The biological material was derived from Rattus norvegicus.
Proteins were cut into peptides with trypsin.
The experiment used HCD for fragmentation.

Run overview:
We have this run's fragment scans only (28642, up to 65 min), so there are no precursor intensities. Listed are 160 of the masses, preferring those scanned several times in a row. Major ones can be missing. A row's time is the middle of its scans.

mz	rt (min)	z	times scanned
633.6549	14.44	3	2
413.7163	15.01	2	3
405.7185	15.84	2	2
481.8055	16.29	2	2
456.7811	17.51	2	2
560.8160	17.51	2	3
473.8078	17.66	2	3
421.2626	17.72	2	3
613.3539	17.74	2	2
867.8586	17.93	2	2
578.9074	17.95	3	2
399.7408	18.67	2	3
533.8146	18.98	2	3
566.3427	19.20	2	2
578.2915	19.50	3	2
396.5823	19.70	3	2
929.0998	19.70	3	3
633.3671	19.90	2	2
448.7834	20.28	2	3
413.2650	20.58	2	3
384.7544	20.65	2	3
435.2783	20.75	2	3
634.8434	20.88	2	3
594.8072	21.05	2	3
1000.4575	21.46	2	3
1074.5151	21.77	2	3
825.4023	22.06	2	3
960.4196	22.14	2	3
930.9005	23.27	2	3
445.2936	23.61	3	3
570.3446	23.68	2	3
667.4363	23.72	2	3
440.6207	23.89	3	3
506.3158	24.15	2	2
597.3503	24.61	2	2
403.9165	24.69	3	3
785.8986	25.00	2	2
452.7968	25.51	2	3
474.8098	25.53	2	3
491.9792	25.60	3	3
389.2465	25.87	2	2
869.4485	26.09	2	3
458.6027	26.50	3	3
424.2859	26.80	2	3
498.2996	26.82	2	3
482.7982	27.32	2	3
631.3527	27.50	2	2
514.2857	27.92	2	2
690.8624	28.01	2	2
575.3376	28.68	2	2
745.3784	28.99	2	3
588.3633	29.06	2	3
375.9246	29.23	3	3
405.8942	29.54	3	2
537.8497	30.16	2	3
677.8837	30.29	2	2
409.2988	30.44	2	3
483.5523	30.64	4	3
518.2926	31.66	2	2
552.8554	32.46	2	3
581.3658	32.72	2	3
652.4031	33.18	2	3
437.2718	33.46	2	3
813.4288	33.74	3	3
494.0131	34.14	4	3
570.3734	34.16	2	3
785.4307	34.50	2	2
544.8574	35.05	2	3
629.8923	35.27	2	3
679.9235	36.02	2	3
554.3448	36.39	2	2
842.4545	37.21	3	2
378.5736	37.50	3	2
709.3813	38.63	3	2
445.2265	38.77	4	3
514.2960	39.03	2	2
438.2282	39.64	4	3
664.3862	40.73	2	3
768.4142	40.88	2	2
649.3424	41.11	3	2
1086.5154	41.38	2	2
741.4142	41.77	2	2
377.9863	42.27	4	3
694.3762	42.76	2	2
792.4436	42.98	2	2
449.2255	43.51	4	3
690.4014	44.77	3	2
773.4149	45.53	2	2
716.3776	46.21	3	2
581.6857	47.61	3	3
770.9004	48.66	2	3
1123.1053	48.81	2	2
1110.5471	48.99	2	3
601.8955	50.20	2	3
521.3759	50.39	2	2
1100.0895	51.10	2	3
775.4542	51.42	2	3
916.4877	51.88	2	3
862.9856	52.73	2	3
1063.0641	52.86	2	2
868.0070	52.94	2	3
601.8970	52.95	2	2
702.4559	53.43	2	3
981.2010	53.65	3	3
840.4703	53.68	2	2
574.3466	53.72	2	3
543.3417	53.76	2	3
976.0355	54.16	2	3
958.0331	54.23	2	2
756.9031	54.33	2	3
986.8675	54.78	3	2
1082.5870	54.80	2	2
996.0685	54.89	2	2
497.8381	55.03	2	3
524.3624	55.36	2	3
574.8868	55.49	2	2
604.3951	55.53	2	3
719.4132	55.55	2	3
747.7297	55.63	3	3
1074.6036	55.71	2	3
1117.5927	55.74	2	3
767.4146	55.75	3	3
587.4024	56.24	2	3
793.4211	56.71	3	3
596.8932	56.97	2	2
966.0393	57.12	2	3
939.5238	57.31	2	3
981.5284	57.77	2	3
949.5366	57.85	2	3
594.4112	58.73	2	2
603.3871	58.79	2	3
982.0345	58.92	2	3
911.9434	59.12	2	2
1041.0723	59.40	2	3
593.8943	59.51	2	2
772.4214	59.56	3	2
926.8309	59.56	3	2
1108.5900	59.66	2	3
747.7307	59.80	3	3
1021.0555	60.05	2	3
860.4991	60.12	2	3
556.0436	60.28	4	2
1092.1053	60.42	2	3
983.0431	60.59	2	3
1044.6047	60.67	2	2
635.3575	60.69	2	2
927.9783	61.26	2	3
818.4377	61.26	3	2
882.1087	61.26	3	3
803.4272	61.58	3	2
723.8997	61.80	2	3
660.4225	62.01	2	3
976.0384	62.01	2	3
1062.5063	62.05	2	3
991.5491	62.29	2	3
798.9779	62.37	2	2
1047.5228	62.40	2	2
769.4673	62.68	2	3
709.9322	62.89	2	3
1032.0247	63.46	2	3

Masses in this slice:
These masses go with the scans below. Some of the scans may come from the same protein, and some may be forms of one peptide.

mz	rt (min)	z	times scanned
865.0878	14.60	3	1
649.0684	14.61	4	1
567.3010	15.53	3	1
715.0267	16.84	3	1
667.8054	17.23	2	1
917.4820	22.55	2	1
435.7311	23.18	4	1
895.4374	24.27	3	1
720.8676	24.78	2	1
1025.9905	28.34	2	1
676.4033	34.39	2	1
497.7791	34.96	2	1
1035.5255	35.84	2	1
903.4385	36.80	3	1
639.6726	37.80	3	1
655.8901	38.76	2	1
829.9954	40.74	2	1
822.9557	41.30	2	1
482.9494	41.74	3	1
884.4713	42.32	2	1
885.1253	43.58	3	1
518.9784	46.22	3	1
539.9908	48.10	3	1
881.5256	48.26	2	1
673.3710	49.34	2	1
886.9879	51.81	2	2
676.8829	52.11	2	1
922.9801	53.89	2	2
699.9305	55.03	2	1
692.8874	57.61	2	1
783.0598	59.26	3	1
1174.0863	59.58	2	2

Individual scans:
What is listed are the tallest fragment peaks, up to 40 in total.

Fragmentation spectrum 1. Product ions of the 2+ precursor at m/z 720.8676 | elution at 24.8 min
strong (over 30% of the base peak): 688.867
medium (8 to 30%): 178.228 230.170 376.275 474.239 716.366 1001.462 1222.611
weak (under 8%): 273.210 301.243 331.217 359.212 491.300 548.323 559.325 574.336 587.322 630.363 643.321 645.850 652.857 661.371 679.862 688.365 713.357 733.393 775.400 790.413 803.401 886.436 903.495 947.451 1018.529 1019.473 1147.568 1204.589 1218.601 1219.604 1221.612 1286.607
Top hit: [TMT6plex]-EDLESM[Oxidation]DK[TMT6plex]
Confidence: 0.99
Ion assignments: tag ion (230.17); a(1) (331.22); b(1) (359.21); y(1) (376.28); b(2) (474.24); y(2) (491.30); a(3) (559.33); y(3)-CH4SO (574.34); b(3) (587.32); y(4)-CH4SO (661.37); prec-CH4SO 2+ (688.87); b(4) (716.37); a(5) (775.40); y(5)-CH4SO (790.41); b(5) (803.40); b(6)-CH4SO (886.44); y(6)-CH4SO (903.50); b(7)-CH4SO (1001.46); y(7)-CH4SO (1018.53)

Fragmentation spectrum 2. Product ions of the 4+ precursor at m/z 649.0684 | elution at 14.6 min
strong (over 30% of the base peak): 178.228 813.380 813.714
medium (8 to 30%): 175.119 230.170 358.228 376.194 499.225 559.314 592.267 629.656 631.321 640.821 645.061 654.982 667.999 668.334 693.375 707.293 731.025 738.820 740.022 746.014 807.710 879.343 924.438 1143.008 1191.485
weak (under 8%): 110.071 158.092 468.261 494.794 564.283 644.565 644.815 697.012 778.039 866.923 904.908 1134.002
Top hit: [TMT6plex]-QASDK[TMT6plex]EERPSQGDDSENSR
Confidence: 0.99
Ion assignments: y(1)-NH3 (158.09); y(1) (175.12); tag ion (230.17); b(1) (358.23); y(3) (376.19); b(8) 3+ (468.26); b(5) 2+ (494.79); b(6) 2+ (559.31); y(5) (592.27); b(13) 3+ (629.66); b(4) (631.32); prec-H2O 4+ (644.57); prec-NH3 4+ (644.82); prec-NH3 4+ isotope (645.06); y(15) 3+ (654.98); b(14) 3+ (668.00); b(14) 3+ isotope (668.33); b(8)-NH3 2+ (693.38); b(15) 3+ (697.01); y(6) (707.29); y(13) 2+ (738.82); b(16) 3+ (740.02); y(18) 3+ (746.01); b(17) 3+ (778.04); y(8) (879.34); y(11) (1191.49)

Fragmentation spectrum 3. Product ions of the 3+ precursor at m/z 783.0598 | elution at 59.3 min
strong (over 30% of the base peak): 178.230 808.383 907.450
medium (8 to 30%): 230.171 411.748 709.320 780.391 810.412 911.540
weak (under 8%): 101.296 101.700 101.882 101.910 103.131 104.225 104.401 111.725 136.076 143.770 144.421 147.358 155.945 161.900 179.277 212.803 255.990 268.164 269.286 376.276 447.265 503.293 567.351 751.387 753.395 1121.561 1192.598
Top hit: [TMT6plex]-FDC[Carbamidomethyl]GVVIAADM[Oxidation]LGSYGSLAR
Confidence: 0.90
Ion assignments: imm. Y (136.08); tag ion (230.17); y(5) (503.29); b(4) (709.32); y(7) (753.40); a(5) (780.39); b(5) (808.38); y(8) (810.41); b(6) (907.45); y(11)-CH4SO (1121.56); y(12)-CH4SO (1192.60)

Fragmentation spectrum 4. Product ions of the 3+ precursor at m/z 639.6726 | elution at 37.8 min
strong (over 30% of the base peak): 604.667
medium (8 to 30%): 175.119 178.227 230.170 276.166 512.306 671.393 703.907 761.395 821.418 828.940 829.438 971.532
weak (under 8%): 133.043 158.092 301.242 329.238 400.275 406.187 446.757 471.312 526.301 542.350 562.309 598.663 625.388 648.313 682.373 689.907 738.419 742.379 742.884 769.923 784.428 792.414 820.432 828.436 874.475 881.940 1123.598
Top hit: [TMT6plex]-NFAWK[TMT6plex]EEYDTR
Confidence: 0.90
Ion assignments: y(1)-NH3 (158.09); y(1) (175.12); tag ion (230.17); y(2) (276.17); b(7) 2+ (682.37); b(9) 2+ (821.42)

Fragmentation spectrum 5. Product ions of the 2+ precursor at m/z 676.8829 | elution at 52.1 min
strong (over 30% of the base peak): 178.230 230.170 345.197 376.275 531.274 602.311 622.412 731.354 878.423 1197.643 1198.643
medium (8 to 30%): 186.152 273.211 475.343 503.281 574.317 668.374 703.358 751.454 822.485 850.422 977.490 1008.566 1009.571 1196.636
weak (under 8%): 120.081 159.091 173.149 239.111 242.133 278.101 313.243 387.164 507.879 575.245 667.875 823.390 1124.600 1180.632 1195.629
Top hit: [TMT6plex]-DWAEFVK[TMT6plex]
Confidence: 0.99
Ion assignments: imm. F (120.08); imm. W (159.09); tag ion (230.17); b(1) (345.20); y(1) (376.28); internal WAE (387.16); y(2) (475.34); a(2) (503.28); b(2) (531.27); a(3) (574.32); b(3) (602.31); y(3) (622.41); prec-H2O 2+ (667.88); prec-NH3 2+ (668.37); a(4) (703.36); b(4) (731.35); y(4) (751.45); y(5) (822.49); a(5) (850.42); b(5) (878.42); b(6) (977.49); y(6) (1008.57); y(6) isotope (1009.57)

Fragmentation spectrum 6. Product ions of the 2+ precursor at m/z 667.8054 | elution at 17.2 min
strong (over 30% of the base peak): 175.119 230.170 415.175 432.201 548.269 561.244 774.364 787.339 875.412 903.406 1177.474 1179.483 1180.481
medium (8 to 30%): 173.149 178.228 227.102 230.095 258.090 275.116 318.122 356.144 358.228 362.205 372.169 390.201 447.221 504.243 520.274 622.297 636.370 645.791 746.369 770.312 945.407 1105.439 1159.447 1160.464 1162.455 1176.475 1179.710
Top hit: [TMT6plex]-C[Carbamidomethyl]GTPEEPC[Carbamidomethyl]R
Confidence: 0.99
Ion assignments: y(1) (175.12); internal PE (227.10); internal PC[Carbamidomethyl]-CO (230.10); tag ion (230.17); internal PC[Carbamidomethyl] (258.09); y(2)-NH3 (318.12); internal PEE (356.14); a(1) (362.21); b(1) (390.20); y(3)-NH3 (415.18); y(3) (432.20); b(2) (447.22); a(3) (520.27); b(3) (548.27); y(4) (561.24); a(5) (746.37); y(6)-NH3 (770.31); b(5) (774.36); y(6) (787.34); a(6) (875.41); b(6) (903.41); y(8) (945.41)

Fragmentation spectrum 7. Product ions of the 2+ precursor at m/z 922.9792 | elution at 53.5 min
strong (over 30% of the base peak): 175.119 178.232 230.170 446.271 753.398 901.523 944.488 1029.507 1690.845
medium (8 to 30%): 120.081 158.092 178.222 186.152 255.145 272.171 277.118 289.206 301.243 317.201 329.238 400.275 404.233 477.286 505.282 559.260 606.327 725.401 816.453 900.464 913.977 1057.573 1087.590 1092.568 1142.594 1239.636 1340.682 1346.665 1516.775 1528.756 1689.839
Top hit: [TMT6plex]-SSTTFFELQESIAR
Confidence: 0.99
Ion assignments: imm. F (120.08); y(1)-NH3 (158.09); y(1) (175.12); tag ion (230.17); internal FE (277.12); a(1) (289.21); b(1) (317.20); b(2) (404.23); y(4) (446.27); a(3) (477.29); b(3) (505.28); b(4) (606.33); a(5) (725.40); b(5) (753.40); y(7) (816.45); b(6) (900.46); prec-H2O 2+ (913.98); b(7) (1029.51); y(9) (1092.57); b(8) (1142.59); y(10) (1239.64); y(11) (1340.68); y(13) (1528.76)

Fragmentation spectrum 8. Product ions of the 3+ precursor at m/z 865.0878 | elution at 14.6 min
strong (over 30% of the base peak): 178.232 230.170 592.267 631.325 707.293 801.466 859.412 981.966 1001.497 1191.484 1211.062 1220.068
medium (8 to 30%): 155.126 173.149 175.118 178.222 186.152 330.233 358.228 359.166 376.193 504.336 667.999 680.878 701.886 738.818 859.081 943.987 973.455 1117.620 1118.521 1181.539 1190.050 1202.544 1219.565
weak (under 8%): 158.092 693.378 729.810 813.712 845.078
The same neutral mass as scan 2, at another charge and at about the same time. Recurring here: that scan's b(1), b(4), y(1), y(3), y(5), y(6), y(11) and y(13) 2+.
Top hit: [TMT6plex]-QASDK[TMT6plex]EERPSQGDDSENSR
Confidence: 0.90
Ion assignments: y(1)-NH3 (158.09); y(1) (175.12); tag ion (230.17); a(1) (330.23); b(1) (358.23); y(3)-NH3 (359.17); y(3) (376.19); y(5) (592.27); b(4) (631.33); b(8)-NH3 2+ (693.38); b(8) 2+ (701.89); y(6) (707.29); y(13)-H2O 2+ (729.81); y(13) 2+ (738.82); prec-H2O 3+ (859.08); prec-NH3 3+ (859.41); b(13) 2+ (943.99); y(15)-NH3 2+ (973.46); y(15) 2+ (981.97); b(14) 2+ (1001.50); b(6) (1117.62); y(18) 2+ (1118.52); y(11) (1191.48)

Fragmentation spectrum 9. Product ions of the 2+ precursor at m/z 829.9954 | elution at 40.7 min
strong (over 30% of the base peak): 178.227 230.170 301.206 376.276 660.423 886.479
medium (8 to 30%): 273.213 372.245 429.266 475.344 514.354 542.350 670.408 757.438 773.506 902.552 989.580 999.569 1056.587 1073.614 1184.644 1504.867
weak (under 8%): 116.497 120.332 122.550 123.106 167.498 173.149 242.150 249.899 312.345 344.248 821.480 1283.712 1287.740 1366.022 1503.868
Top hit: [TMT6plex]-AAGLQSEIGQVK[TMT6plex]
Confidence: 0.99
Ion assignments: tag ion (230.17); internal LQ (242.15); a(1) (273.21); b(1) (301.21); a(2) (344.25); b(2) (372.25); y(1) (376.28); b(3) (429.27); y(2) (475.34); a(4) (514.35); b(4) (542.35); y(4) (660.42); b(5) (670.41); b(6) (757.44); y(5) (773.51); prec-NH3 2+ (821.48); b(7) (886.48); y(6) (902.55); y(7) (989.58); b(8) (999.57); b(9) (1056.59); b(10) (1184.64); b(11) (1283.71); y(10) (1287.74)

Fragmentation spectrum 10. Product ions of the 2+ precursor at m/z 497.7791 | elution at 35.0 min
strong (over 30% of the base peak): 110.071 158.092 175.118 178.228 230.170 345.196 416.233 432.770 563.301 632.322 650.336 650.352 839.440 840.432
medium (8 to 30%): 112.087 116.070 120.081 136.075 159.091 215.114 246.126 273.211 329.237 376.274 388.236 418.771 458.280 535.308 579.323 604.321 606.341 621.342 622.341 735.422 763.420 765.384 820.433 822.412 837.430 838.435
Top hit: [TMT6plex]-DAFSLGR
Confidence: 0.99
Ion assignments: imm. R-NH3 (112.09); imm. F (120.08); y(1)-NH3 (158.09); y(1) (175.12); y(2)-NH3 (215.11); tag ion (230.17); b(1) (345.20); a(2) (388.24); b(2) (416.23); a(3) (535.31); b(3) (563.30); y(5) (579.32); a(4) (622.34); b(4)-H2O (632.32); b(4) (650.34); a(5) (735.42); b(5) (763.42); b(6) (820.43)

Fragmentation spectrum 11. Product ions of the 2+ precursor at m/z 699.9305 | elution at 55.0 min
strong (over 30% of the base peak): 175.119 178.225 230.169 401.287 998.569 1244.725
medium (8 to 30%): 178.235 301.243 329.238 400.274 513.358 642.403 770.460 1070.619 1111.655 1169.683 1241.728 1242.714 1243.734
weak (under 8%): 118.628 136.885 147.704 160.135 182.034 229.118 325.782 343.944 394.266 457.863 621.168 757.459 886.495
Top hit: [TMT6plex]-VALEQIDLIR
Confidence: 0.99
Ion assignments: y(1) (175.12); internal ID (229.12); tag ion (230.17); a(1) (301.24); b(1) (329.24); b(2) (400.27); y(3) (401.29); b(3) (513.36); b(4) (642.40); y(6) (757.46); b(5) (770.46); y(7) (886.50); b(7) (998.57); y(9) (1070.62); b(8) (1111.66)

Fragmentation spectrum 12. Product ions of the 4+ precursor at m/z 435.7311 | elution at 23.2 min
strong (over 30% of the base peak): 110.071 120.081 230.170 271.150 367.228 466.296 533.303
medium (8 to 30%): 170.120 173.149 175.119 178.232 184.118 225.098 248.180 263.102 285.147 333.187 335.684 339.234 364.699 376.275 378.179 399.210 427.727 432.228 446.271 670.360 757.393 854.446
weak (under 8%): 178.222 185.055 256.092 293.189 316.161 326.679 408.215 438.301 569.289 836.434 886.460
Top hit: [TMT6plex]-HVFDSAPSHSISAR
Confidence: 0.99
Ion assignments: imm. H (110.07); imm. F (120.08); y(1) (175.12); b(1) 2+ (184.12); internal SH (225.10); tag ion (230.17); internal FD (263.10); y(3)-NH3 (316.16); y(6)-H2O 2+ (326.68); y(3) (333.19); y(6) 2+ (335.68); a(1) (339.23); b(4) 2+ (364.70); b(1) (367.23); b(5)-H2O 2+ (399.21); b(5) 2+ (408.22); y(8) 2+ (427.73); a(2) (438.30); y(4) (446.27); b(2) (466.30); y(5) (533.30); y(6) (670.36); y(7) (757.39); y(8)-H2O (836.43); y(8) (854.45); b(6) (886.46)

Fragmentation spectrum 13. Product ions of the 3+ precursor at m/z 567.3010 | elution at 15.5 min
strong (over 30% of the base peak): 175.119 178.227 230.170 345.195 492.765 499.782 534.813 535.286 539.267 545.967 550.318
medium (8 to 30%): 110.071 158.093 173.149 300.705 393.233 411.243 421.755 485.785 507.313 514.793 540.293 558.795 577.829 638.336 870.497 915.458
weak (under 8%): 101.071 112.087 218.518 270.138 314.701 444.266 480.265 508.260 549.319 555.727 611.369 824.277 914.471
Top hit: [TMT6plex]-RLEGGQQVGM[Oxidation]HSR
Confidence: 0.99
Ion assignments: imm. Q (101.07); imm. H (110.07); imm. R-NH3 (112.09); y(1)-NH3 (158.09); y(1) (175.12); tag ion (230.17); b(3) 2+ (314.70); b(7) 2+ (499.78); y(5)-CH4SO (539.27); prec-CH4SO 3+ (545.97); b(8) 2+ (549.32); b(9) 2+ (577.83); b(3)-NH3 (611.37); y(6)-CH4SO (638.34); b(6) (870.50)

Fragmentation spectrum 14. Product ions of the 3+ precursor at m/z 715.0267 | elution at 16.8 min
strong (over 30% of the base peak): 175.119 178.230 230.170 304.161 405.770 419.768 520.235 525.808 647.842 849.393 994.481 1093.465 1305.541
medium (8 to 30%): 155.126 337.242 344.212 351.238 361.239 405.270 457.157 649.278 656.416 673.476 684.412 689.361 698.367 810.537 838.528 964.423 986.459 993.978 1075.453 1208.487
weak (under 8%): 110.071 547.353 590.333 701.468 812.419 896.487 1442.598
Top hit: [TMT6plex]-NK[TMT6plex]HPDEDTVESEER
Confidence: 0.99
Ion assignments: imm. H (110.07); y(1) (175.12); tag ion (230.17); y(2) (304.16); b(1) (344.21); b(2) 2+ (351.24); b(3) 2+ (419.77); internal PDED (457.16); y(4) (520.24); b(5) 2+ (525.81); b(6) 2+ (590.33); b(7) 2+ (647.84); y(5) (649.28); a(2) (673.48); b(8)-H2O 2+ (689.36); b(8) 2+ (698.37); b(2) (701.47); a(3) (810.54); b(10) 2+ (812.42); b(3) (838.53); y(7) (849.39); y(8) (964.42); y(9)-H2O (1075.45); y(9) (1093.47); y(10) (1208.49); y(11) (1305.54); y(12) (1442.60)

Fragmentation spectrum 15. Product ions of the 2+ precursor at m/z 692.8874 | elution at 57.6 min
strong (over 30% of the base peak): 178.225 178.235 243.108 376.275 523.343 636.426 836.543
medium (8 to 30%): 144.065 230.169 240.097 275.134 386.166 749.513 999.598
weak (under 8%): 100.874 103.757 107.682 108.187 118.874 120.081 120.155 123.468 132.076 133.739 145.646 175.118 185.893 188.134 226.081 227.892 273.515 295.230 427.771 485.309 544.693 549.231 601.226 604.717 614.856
Top hit: [Acetyl]-TNQYSILFK[TMT6plex]
Confidence: 0.99
Ion assignments: imm. F (120.08); b(1) (144.07); tag ion (230.17); b(2)-H2O (240.10); internal NQ (243.11); y(1) (376.28); b(3) (386.17); y(2) (523.34); b(4) (549.23); y(3) (636.43); y(4) (749.51); y(5) (836.54); y(6) (999.60)

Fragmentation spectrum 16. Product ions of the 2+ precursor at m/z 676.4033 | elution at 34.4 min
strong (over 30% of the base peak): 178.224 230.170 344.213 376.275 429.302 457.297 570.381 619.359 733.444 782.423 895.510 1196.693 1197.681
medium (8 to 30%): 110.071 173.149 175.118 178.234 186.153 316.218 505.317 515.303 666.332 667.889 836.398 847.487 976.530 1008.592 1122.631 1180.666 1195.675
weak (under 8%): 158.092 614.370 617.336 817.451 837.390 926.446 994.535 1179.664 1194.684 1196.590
Top hit: [TMT6plex]-NIIYNEK[TMT6plex]
Confidence: 0.99
Ion assignments: tag ion (230.17); a(1) (316.22); b(1) (344.21); y(1) (376.28); a(2) (429.30); b(2) (457.30); y(2) (505.32); b(3) (570.38); y(3) (619.36); prec-NH3 2+ (667.89); b(4) (733.44); y(4) (782.42); b(5) (847.49); y(5) (895.51); b(6) (976.53); y(6) (1008.59)

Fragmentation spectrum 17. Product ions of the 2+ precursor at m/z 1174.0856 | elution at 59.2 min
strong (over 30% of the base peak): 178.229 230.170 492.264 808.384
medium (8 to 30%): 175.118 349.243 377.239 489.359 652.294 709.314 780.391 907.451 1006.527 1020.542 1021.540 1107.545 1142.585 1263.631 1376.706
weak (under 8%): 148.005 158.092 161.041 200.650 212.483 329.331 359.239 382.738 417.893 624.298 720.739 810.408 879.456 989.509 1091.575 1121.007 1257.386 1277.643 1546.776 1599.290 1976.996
Same neutral mass as scan 3, in a different charge state and at about the same time. Shared peaks include that scan's b(4), b(5), b(6) and y(8).
Top hit: [TMT6plex]-FDC[Carbamidomethyl]GVVIAADM[Oxidation]LGSYGSLAR
Confidence: 0.99
Ion assignments: y(1)-NH3 (158.09); y(1) (175.12); tag ion (230.17); a(1) (349.24); y(3) (359.24); b(1) (377.24); b(2) (492.26); a(3) (624.30); b(3) (652.29); b(4) (709.31); a(5) (780.39); b(5) (808.38); y(8) (810.41); a(6) (879.46); b(6) (907.45); y(10)-CH4SO (1006.53); b(7) (1020.54); b(7) isotope (1021.54); b(8) (1091.58); y(13)-CH4SO (1263.63); b(10) (1277.64); y(14)-CH4SO (1376.71)

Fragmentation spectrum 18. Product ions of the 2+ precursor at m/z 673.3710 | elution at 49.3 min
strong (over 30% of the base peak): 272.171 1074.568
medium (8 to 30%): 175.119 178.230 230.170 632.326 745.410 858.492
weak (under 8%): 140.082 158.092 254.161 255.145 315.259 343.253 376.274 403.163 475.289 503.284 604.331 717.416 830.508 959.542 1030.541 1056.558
Top hit: [TMT6plex]-LC[Carbamidomethyl]ELLTDPR
Confidence: 0.99
Ion assignments: y(1)-NH3 (158.09); y(1) (175.12); tag ion (230.17); y(2)-H2O (254.16); y(2)-NH3 (255.15); y(2) (272.17); a(1) (315.26); b(1) (343.25); internal C[Carbamidomethyl]EL (403.16); a(2) (475.29); b(2) (503.28); a(3) (604.33); b(3) (632.33); a(4) (717.42); b(4) (745.41); b(5) (858.49); b(6) (959.54); b(7)-H2O (1056.56); b(7) (1074.57)

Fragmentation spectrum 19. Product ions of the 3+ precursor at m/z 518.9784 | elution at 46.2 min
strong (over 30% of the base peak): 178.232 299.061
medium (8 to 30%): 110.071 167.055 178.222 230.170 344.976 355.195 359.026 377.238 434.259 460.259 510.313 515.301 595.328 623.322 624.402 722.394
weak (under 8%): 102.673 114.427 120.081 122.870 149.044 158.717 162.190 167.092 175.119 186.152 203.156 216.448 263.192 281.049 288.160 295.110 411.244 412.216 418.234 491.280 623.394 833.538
Top hit: [TMT6plex]-ETYVPIIVVHR
Confidence: 0.99
Ion assignments: imm. H (110.07); y(1) (175.12); tag ion (230.17); y(3) (411.24); b(2) (460.26); y(4) (510.31); a(3) (595.33); b(3) (623.32); y(5) (623.39); b(4) (722.39); y(7) (833.54)

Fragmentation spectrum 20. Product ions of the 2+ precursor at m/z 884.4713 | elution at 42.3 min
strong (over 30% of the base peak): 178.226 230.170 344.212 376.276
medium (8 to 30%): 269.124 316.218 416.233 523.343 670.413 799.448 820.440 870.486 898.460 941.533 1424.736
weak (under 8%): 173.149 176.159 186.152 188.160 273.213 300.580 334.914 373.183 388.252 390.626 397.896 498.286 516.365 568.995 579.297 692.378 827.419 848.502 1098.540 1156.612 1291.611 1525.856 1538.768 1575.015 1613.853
Top hit: [TMT6plex]-NPGNSQAAEFFK[TMT6plex]
Confidence: 0.99
Ion assignments: tag ion (230.17); internal PGN (269.12); a(1) (316.22); b(1) (344.21); y(1) (376.28); b(3) (498.29); y(2) (523.34); y(3) (670.41); y(4) (799.45); b(6) (827.42); y(5) (870.49); b(7) (898.46); y(6) (941.53); b(9) (1098.54); y(8) (1156.61); y(11) (1424.74)
Probable second peptide in the scan: [TMT6plex]-ADYLQVGVTSQK[TMT6plex]/2 at m/z 884.00, with b(2) (416.23); b(3) (579.30); b(4) (692.38); b(5) (820.44); y(6) (848.50)

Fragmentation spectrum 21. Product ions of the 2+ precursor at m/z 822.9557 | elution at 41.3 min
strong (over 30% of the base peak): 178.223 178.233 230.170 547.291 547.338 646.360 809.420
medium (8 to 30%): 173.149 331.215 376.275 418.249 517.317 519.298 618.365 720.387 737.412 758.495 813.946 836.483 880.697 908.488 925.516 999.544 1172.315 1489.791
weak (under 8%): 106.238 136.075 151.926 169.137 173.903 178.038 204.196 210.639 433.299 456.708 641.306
Top hit: [TMT6plex]-TSEVYVW[Trp->Kynurenin]GGGK[TMT6plex]
Confidence: 0.90
Ion assignments: imm. Y (136.08); tag ion (230.17); b(1) (331.22); y(1) (376.28); b(2) (418.25); y(2) (433.30); a(3) (519.30); b(3) (547.29); y(4) (547.34); a(4) (618.37); b(4) (646.36); y(5)-NH3 (720.39); y(5) (737.41); b(5) (809.42); prec-H2O 2+ (813.95); y(6) (836.48); b(6) (908.49); y(7) (999.54)

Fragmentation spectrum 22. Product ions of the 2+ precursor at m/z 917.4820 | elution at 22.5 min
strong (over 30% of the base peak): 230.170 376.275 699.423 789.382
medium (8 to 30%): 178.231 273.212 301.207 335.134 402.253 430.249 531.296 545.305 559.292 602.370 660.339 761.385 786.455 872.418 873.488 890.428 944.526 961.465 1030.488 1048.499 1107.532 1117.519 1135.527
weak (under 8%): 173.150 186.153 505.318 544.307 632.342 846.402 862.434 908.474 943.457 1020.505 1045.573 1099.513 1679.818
Top hit: [TMT6plex]-AEETETASSPPEK[TMT6plex]
Confidence: 0.99
Ion assignments: tag ion (230.17); a(1) (273.21); b(1) (301.21); y(1) (376.28); a(2) (402.25); b(2) (430.25); y(2) (505.32); a(3) (531.30); b(3) (559.29); y(3) (602.37); a(4) (632.34); b(4) (660.34); y(4) (699.42); a(5) (761.39); y(5) (786.46); b(5) (789.38); a(6) (862.43); b(6)-H2O (872.42); y(6) (873.49); b(6) (890.43); prec-H2O 2+ (908.47); b(7)-H2O (943.46); y(7) (944.53); b(7) (961.47); a(8) (1020.51); b(8)-H2O (1030.49); y(8) (1045.57); b(8) (1048.50); a(9) (1107.53); b(9)-H2O (1117.52); b(9) (1135.53)

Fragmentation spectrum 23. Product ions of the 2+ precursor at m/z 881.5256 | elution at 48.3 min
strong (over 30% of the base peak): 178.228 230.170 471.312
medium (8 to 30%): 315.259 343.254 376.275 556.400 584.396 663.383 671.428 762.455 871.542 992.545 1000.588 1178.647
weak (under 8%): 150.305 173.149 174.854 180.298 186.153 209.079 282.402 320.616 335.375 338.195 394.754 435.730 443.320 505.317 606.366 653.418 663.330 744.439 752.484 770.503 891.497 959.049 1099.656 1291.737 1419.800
Top hit: [TMT6plex]-LQLSVTEVGTEK[TMT6plex]
Confidence: 0.99
Ion assignments: tag ion (230.17); a(1) (315.26); b(1) (343.25); y(1) (376.28); a(2) (443.32); b(2) (471.31); y(2) (505.32); a(3) (556.40); b(3) (584.40); y(3) (606.37); b(4)-H2O (653.42); y(4) (663.38); b(4) (671.43); y(5)-H2O (744.44); b(5)-H2O (752.48); y(5) (762.46); b(5) (770.50); b(6) (871.54); y(6) (891.50); y(7) (992.55); b(7) (1000.59); b(8) (1099.66); y(9) (1178.65); y(10) (1291.74); y(11) (1419.80)

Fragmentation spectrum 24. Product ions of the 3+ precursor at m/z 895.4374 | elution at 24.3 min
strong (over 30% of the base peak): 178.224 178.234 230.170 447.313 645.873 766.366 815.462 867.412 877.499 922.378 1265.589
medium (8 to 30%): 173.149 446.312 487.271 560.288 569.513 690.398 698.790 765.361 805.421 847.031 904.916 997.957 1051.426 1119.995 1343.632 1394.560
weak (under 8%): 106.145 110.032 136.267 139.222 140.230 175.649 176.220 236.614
Top hit: [TMT6plex]-GTGDC[Carbamidomethyl]SDEEVDGK[TMT6plex]ADGADAK[TMT6plex]
Confidence: 0.90
Ion assignments: tag ion (230.17); y(2) (447.31); b(4) (560.29); y(9) 2+ (645.87); y(5) (690.40); y(6) (805.42); b(13) 2+ (904.92); b(7) (922.38); b(15) 2+ (997.96); b(8) (1051.43); b(11) (1394.56)

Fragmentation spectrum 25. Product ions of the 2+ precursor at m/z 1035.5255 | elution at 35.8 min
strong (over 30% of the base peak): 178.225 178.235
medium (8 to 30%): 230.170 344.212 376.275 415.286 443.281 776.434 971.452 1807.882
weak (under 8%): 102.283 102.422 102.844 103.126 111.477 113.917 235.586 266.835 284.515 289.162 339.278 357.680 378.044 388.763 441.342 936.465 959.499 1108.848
Top hit: [TMT6plex]-NVM[Oxidation]VVSC[Carbamidomethyl]VC[Carbamidomethyl]PSSEK[TMT6plex]
Confidence: 0.90
Ion assignments: tag ion (230.17); b(1) (344.21); y(1) (376.28); a(2) (415.29); b(2) (443.28); y(5) (776.43); y(6) (936.47)

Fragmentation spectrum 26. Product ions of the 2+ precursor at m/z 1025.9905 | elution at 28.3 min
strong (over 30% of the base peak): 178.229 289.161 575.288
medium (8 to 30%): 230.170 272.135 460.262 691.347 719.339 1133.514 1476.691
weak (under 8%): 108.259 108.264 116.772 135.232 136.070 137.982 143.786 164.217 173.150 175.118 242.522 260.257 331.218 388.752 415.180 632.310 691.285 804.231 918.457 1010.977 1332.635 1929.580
Top hit: [TMT6plex]-TEDGSPSTELVSGASDNR
Confidence: 0.90
Ion assignments: y(1) (175.12); tag ion (230.17); y(2)-NH3 (272.14); y(2) (289.16); b(1) (331.22); internal PSTE (415.18); b(2) (460.26); b(3) (575.29); b(4) (632.31); a(5) (691.35); b(5) (719.34); y(9) (918.46); b(9) (1133.51); y(13) (1332.64); y(15) (1476.69)

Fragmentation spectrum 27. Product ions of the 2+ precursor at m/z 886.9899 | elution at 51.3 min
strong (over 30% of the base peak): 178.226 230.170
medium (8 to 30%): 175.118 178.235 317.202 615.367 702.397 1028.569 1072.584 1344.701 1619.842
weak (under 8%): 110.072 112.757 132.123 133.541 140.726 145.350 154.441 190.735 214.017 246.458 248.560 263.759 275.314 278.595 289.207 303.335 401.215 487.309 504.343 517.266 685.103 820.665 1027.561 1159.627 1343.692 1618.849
Top hit: [TMT6plex]-SLGQSPVEVVFPER
Confidence: 0.99
Ion assignments: y(1) (175.12); tag ion (230.17); a(1) (289.21); b(1) (317.20); y(3) (401.22); b(3) (487.31); b(4) (615.37); b(5) (702.40); b(8) (1027.56); y(12) (1343.69); y(12) isotope (1344.70)

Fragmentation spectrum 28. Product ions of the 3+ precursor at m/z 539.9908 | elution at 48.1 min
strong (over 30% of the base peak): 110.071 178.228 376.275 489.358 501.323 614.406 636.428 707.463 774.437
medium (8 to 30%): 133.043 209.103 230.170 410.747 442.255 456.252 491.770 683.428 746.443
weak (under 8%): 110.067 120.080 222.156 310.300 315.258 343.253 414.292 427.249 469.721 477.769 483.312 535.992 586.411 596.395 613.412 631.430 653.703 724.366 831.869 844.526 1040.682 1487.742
Top hit: [TMT6plex]-IASLC[Carbamidomethyl]HAFIK[TMT6plex]
Confidence: 0.99
Ion assignments: imm. H (110.07); imm. F (120.08); imm. C(cam) (133.04); internal HA (209.10); tag ion (230.17); a(1) (315.26); b(1) (343.25); y(1) (376.28); b(2) (414.29); b(6) 2+ (456.25); b(3)-H2O (483.31); y(2) (489.36); b(7) 2+ (491.77); b(3) (501.32); a(4) (586.41); b(4)-H2O (596.40); b(4) (614.41); y(3) (636.43); y(4) (707.46); a(5) (746.44); b(5) (774.44); y(5) (844.53)

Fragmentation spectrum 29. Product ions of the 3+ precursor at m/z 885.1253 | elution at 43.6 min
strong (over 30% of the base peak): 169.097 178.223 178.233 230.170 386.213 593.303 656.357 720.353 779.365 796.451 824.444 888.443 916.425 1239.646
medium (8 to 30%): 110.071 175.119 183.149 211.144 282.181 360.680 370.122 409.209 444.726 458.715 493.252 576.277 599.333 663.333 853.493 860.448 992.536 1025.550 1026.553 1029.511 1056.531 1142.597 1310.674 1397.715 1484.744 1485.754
Top hit: [TMT6plex]-M[Oxidation]GTQGPAPALSSAPLIHGEPSSFR
Confidence: 0.99
Ion assignments: imm. H (110.07); internal PA (169.10); y(1) (175.12); internal PL-CO (183.15); internal PL (211.14); tag ion (230.17); internal PAL (282.18); y(8) 2+ (458.72); y(5)-NH3 (576.28); y(5) (593.30); b(4)-CH4SO (599.33); b(5)-CH4SO (656.36); b(4) (663.33); b(5) (720.35); y(7) (779.37); b(7)-CH4SO (824.44); a(7) (860.45); b(7) (888.44); y(8) (916.43); b(9)-CH4SO (992.54); y(9) (1029.51); b(9) (1056.53); y(10) (1142.60); y(11) (1239.65); y(12) (1310.67); y(13) (1397.72); y(14) (1484.74); y(14) isotope (1485.75)

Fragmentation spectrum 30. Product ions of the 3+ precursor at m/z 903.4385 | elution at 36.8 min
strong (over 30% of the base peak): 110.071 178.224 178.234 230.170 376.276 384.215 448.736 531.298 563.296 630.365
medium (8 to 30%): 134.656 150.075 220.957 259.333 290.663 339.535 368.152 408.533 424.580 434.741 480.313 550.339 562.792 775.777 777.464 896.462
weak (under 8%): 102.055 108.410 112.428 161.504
Top hit: [TMT6plex]-TEAVHEVEM[Oxidation]SVDDEDINSSK[TMT6plex]
Confidence: 0.90
Ion assignments: imm. E (102.06); imm. H (110.07); tag ion (230.17); y(1) (376.28); b(5) 2+ (384.22); b(6) 2+ (448.74); b(3) (531.30); y(3) (550.34); b(8) 2+ (562.79); b(4) (630.37); y(5) (777.46); b(6) (896.46)

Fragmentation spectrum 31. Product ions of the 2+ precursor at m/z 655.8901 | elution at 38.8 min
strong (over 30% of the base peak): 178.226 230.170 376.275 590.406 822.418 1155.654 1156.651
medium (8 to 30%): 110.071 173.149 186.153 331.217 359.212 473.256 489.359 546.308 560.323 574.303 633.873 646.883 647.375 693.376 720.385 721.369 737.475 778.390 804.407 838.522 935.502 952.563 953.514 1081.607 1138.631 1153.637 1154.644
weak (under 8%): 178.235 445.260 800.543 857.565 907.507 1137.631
Top hit: [TMT6plex]-ENTFTIK[TMT6plex]
Confidence: 0.99
Ion assignments: tag ion (230.17); a(1) (331.22); b(1) (359.21); y(1) (376.28); a(2) (445.26); b(2) (473.26); y(2) (489.36); a(3) (546.31); b(3) (574.30); y(3) (590.41); prec-H2O 2+ (646.88); prec-NH3 2+ (647.38); a(4) (693.38); b(4) (721.37); y(4) (737.48); b(5)-H2O (804.41); b(5) (822.42); y(5) (838.52); a(6) (907.51); b(6) (935.50); y(6) (952.56)

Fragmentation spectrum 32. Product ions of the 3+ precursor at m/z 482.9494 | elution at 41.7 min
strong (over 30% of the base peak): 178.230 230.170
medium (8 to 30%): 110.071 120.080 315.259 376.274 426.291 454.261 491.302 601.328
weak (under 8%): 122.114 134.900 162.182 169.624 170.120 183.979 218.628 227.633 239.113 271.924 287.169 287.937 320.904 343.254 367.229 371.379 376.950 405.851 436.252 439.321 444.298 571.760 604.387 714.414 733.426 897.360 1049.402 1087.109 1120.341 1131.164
Top hit: [TMT6plex]-HSFLELDK[TMT6plex]
Confidence: 0.98
Ion assignments: imm. H (110.07); imm. F (120.08); b(2)-H2O 2+ (218.63); b(2) 2+ (227.63); tag ion (230.17); b(1) (367.23); y(1) (376.27); b(2)-H2O (436.25); b(2) (454.26); y(2) (491.30); b(3) (601.33); y(3) (604.39); b(4) (714.41); y(4) (733.43)

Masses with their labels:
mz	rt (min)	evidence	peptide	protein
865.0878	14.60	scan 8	[TMT6plex]-QASDK[TMT6plex]EERPSQGDDSENSR	Afdn
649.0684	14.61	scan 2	[TMT6plex]-QASDK[TMT6plex]EERPSQGDDSENSR	Afdn
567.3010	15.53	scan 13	[TMT6plex]-RLEGGQQVGM[Oxidation]HSR	Nek9
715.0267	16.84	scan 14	[TMT6plex]-NK[TMT6plex]HPDEDTVESEER	Ppp4r2
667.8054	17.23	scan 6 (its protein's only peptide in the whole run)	[TMT6plex]-C[Carbamidomethyl]GTPEEPC[Carbamidomethyl]R	Ly6g6c (rests on one peptide)
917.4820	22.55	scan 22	[TMT6plex]-AEETETASSPPEK[TMT6plex]	Ppp4r2
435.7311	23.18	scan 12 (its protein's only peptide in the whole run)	[TMT6plex]-HVFDSAPSHSISAR	Cimap1a (rests on one peptide)
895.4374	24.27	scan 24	[TMT6plex]-GTGDC[Carbamidomethyl]SDEEVDGK[TMT6plex]ADGADAK[TMT6plex]	Myh9
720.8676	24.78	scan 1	[TMT6plex]-EDLESM[Oxidation]DK[TMT6plex]	Ctdp1
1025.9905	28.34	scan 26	[TMT6plex]-TEDGSPSTELVSGASDNR	Elp2
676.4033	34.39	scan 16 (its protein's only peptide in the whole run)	[TMT6plex]-NIIYNEK[TMT6plex]	Etnk1 (rests on one peptide)
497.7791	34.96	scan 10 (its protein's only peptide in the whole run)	[TMT6plex]-DAFSLGR	Bltp3a (rests on one peptide)
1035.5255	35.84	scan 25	[TMT6plex]-NVM[Oxidation]VVSC[Carbamidomethyl]VC[Carbamidomethyl]PSSEK[TMT6plex]	Ppp4r2
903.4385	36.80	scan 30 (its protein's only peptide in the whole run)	[TMT6plex]-TEAVHEVEM[Oxidation]SVDDEDINSSK[TMT6plex]	Anln (rests on one peptide)
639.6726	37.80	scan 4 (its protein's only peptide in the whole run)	[TMT6plex]-NFAWK[TMT6plex]EEYDTR	Dnajc21 (rests on one peptide)
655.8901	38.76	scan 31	[TMT6plex]-ENTFTIK[TMT6plex]	Elp2
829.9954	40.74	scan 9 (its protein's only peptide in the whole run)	[TMT6plex]-AAGLQSEIGQVK[TMT6plex]	Erc1 (rests on one peptide)
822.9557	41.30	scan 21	[TMT6plex]-TSEVYVW[Trp->Kynurenin]GGGK[TMT6plex]	Nek9
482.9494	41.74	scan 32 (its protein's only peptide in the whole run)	[TMT6plex]-HSFLELDK[TMT6plex]	Efcab8 (rests on one peptide)
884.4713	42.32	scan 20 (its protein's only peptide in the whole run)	[TMT6plex]-NPGNSQAAEFFK[TMT6plex]	Dnajc5g (rests on one peptide)
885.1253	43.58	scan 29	[TMT6plex]-M[Oxidation]GTQGPAPALSSAPLIHGEPSSFR	Ctdp1
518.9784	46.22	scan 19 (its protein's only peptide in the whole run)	[TMT6plex]-ETYVPIIVVHR	Ifnar2 (rests on one peptide)
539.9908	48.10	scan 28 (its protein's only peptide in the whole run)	[TMT6plex]-IASLC[Carbamidomethyl]HAFIK[TMT6plex]	Eif2b1 (rests on one peptide)
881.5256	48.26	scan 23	[TMT6plex]-LQLSVTEVGTEK[TMT6plex]	Afdn
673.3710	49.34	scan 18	[TMT6plex]-LC[Carbamidomethyl]ELLTDPR	Ppp4r2
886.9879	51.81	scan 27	[TMT6plex]-SLGQSPVEVVFPER	Dpep3
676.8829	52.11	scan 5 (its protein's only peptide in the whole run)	[TMT6plex]-DWAEFVK[TMT6plex]	Dnal1 (rests on one peptide)
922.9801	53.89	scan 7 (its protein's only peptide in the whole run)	[TMT6plex]-SSTTFFELQESIAR	Vcpip1 (rests on one peptide)
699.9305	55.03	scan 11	[TMT6plex]-VALEQIDLIR	Dpep3
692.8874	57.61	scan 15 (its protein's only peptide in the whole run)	[Acetyl]-TNQYSILFK[TMT6plex]	Skic8 (rests on one peptide)
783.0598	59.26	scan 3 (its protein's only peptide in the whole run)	[TMT6plex]-FDC[Carbamidomethyl]GVVIAADM[Oxidation]LGSYGSLAR	Psmb4 (rests on one peptide)
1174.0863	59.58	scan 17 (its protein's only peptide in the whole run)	[TMT6plex]-FDC[Carbamidomethyl]GVVIAADM[Oxidation]LGSYGSLAR	Psmb4 (rests on one peptide)

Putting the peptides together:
- Scans 1 and 29: 2 peptides of RNA polymerase II subunit A C-terminal domain phosphatase (Ctdp1, A0A0G2K0J7). These scans cover residues 844-867 and 913-920 of its 1030 residues.
- Scans 2, 8 and 23: 2 peptides of Afadin (Afdn, O35889). These scans cover residues 179-197 and 421-432 of its 1829 residues.
- Scans 11 and 27: 2 peptides of Dipeptidase 3 (Dpep3, Q5U2X4). These scans cover residues 153-162 and 412-425 of its 488 residues.
- Scans 13 and 21: 2 peptides of Serine/threonine-protein kinase Nek9 (Nek9, A0A8I6AQL7). These scans cover residues 345-355 and 930-942 of its 976 residues.
- Scans 14, 18, 22 and 25: 4 peptides of Protein phosphatase 4, regulatory subunit 2 (Ppp4r2, D4A8H5). These scans cover residues 104-112, 128-141, 230-243 and 273-285 of its 413 residues.
- Scans 26 and 31: 2 peptides of Elongator complex protein 2 (Elp2, Q496Z0). These scans cover residues 69-86 and 256-262 of its 821 residues.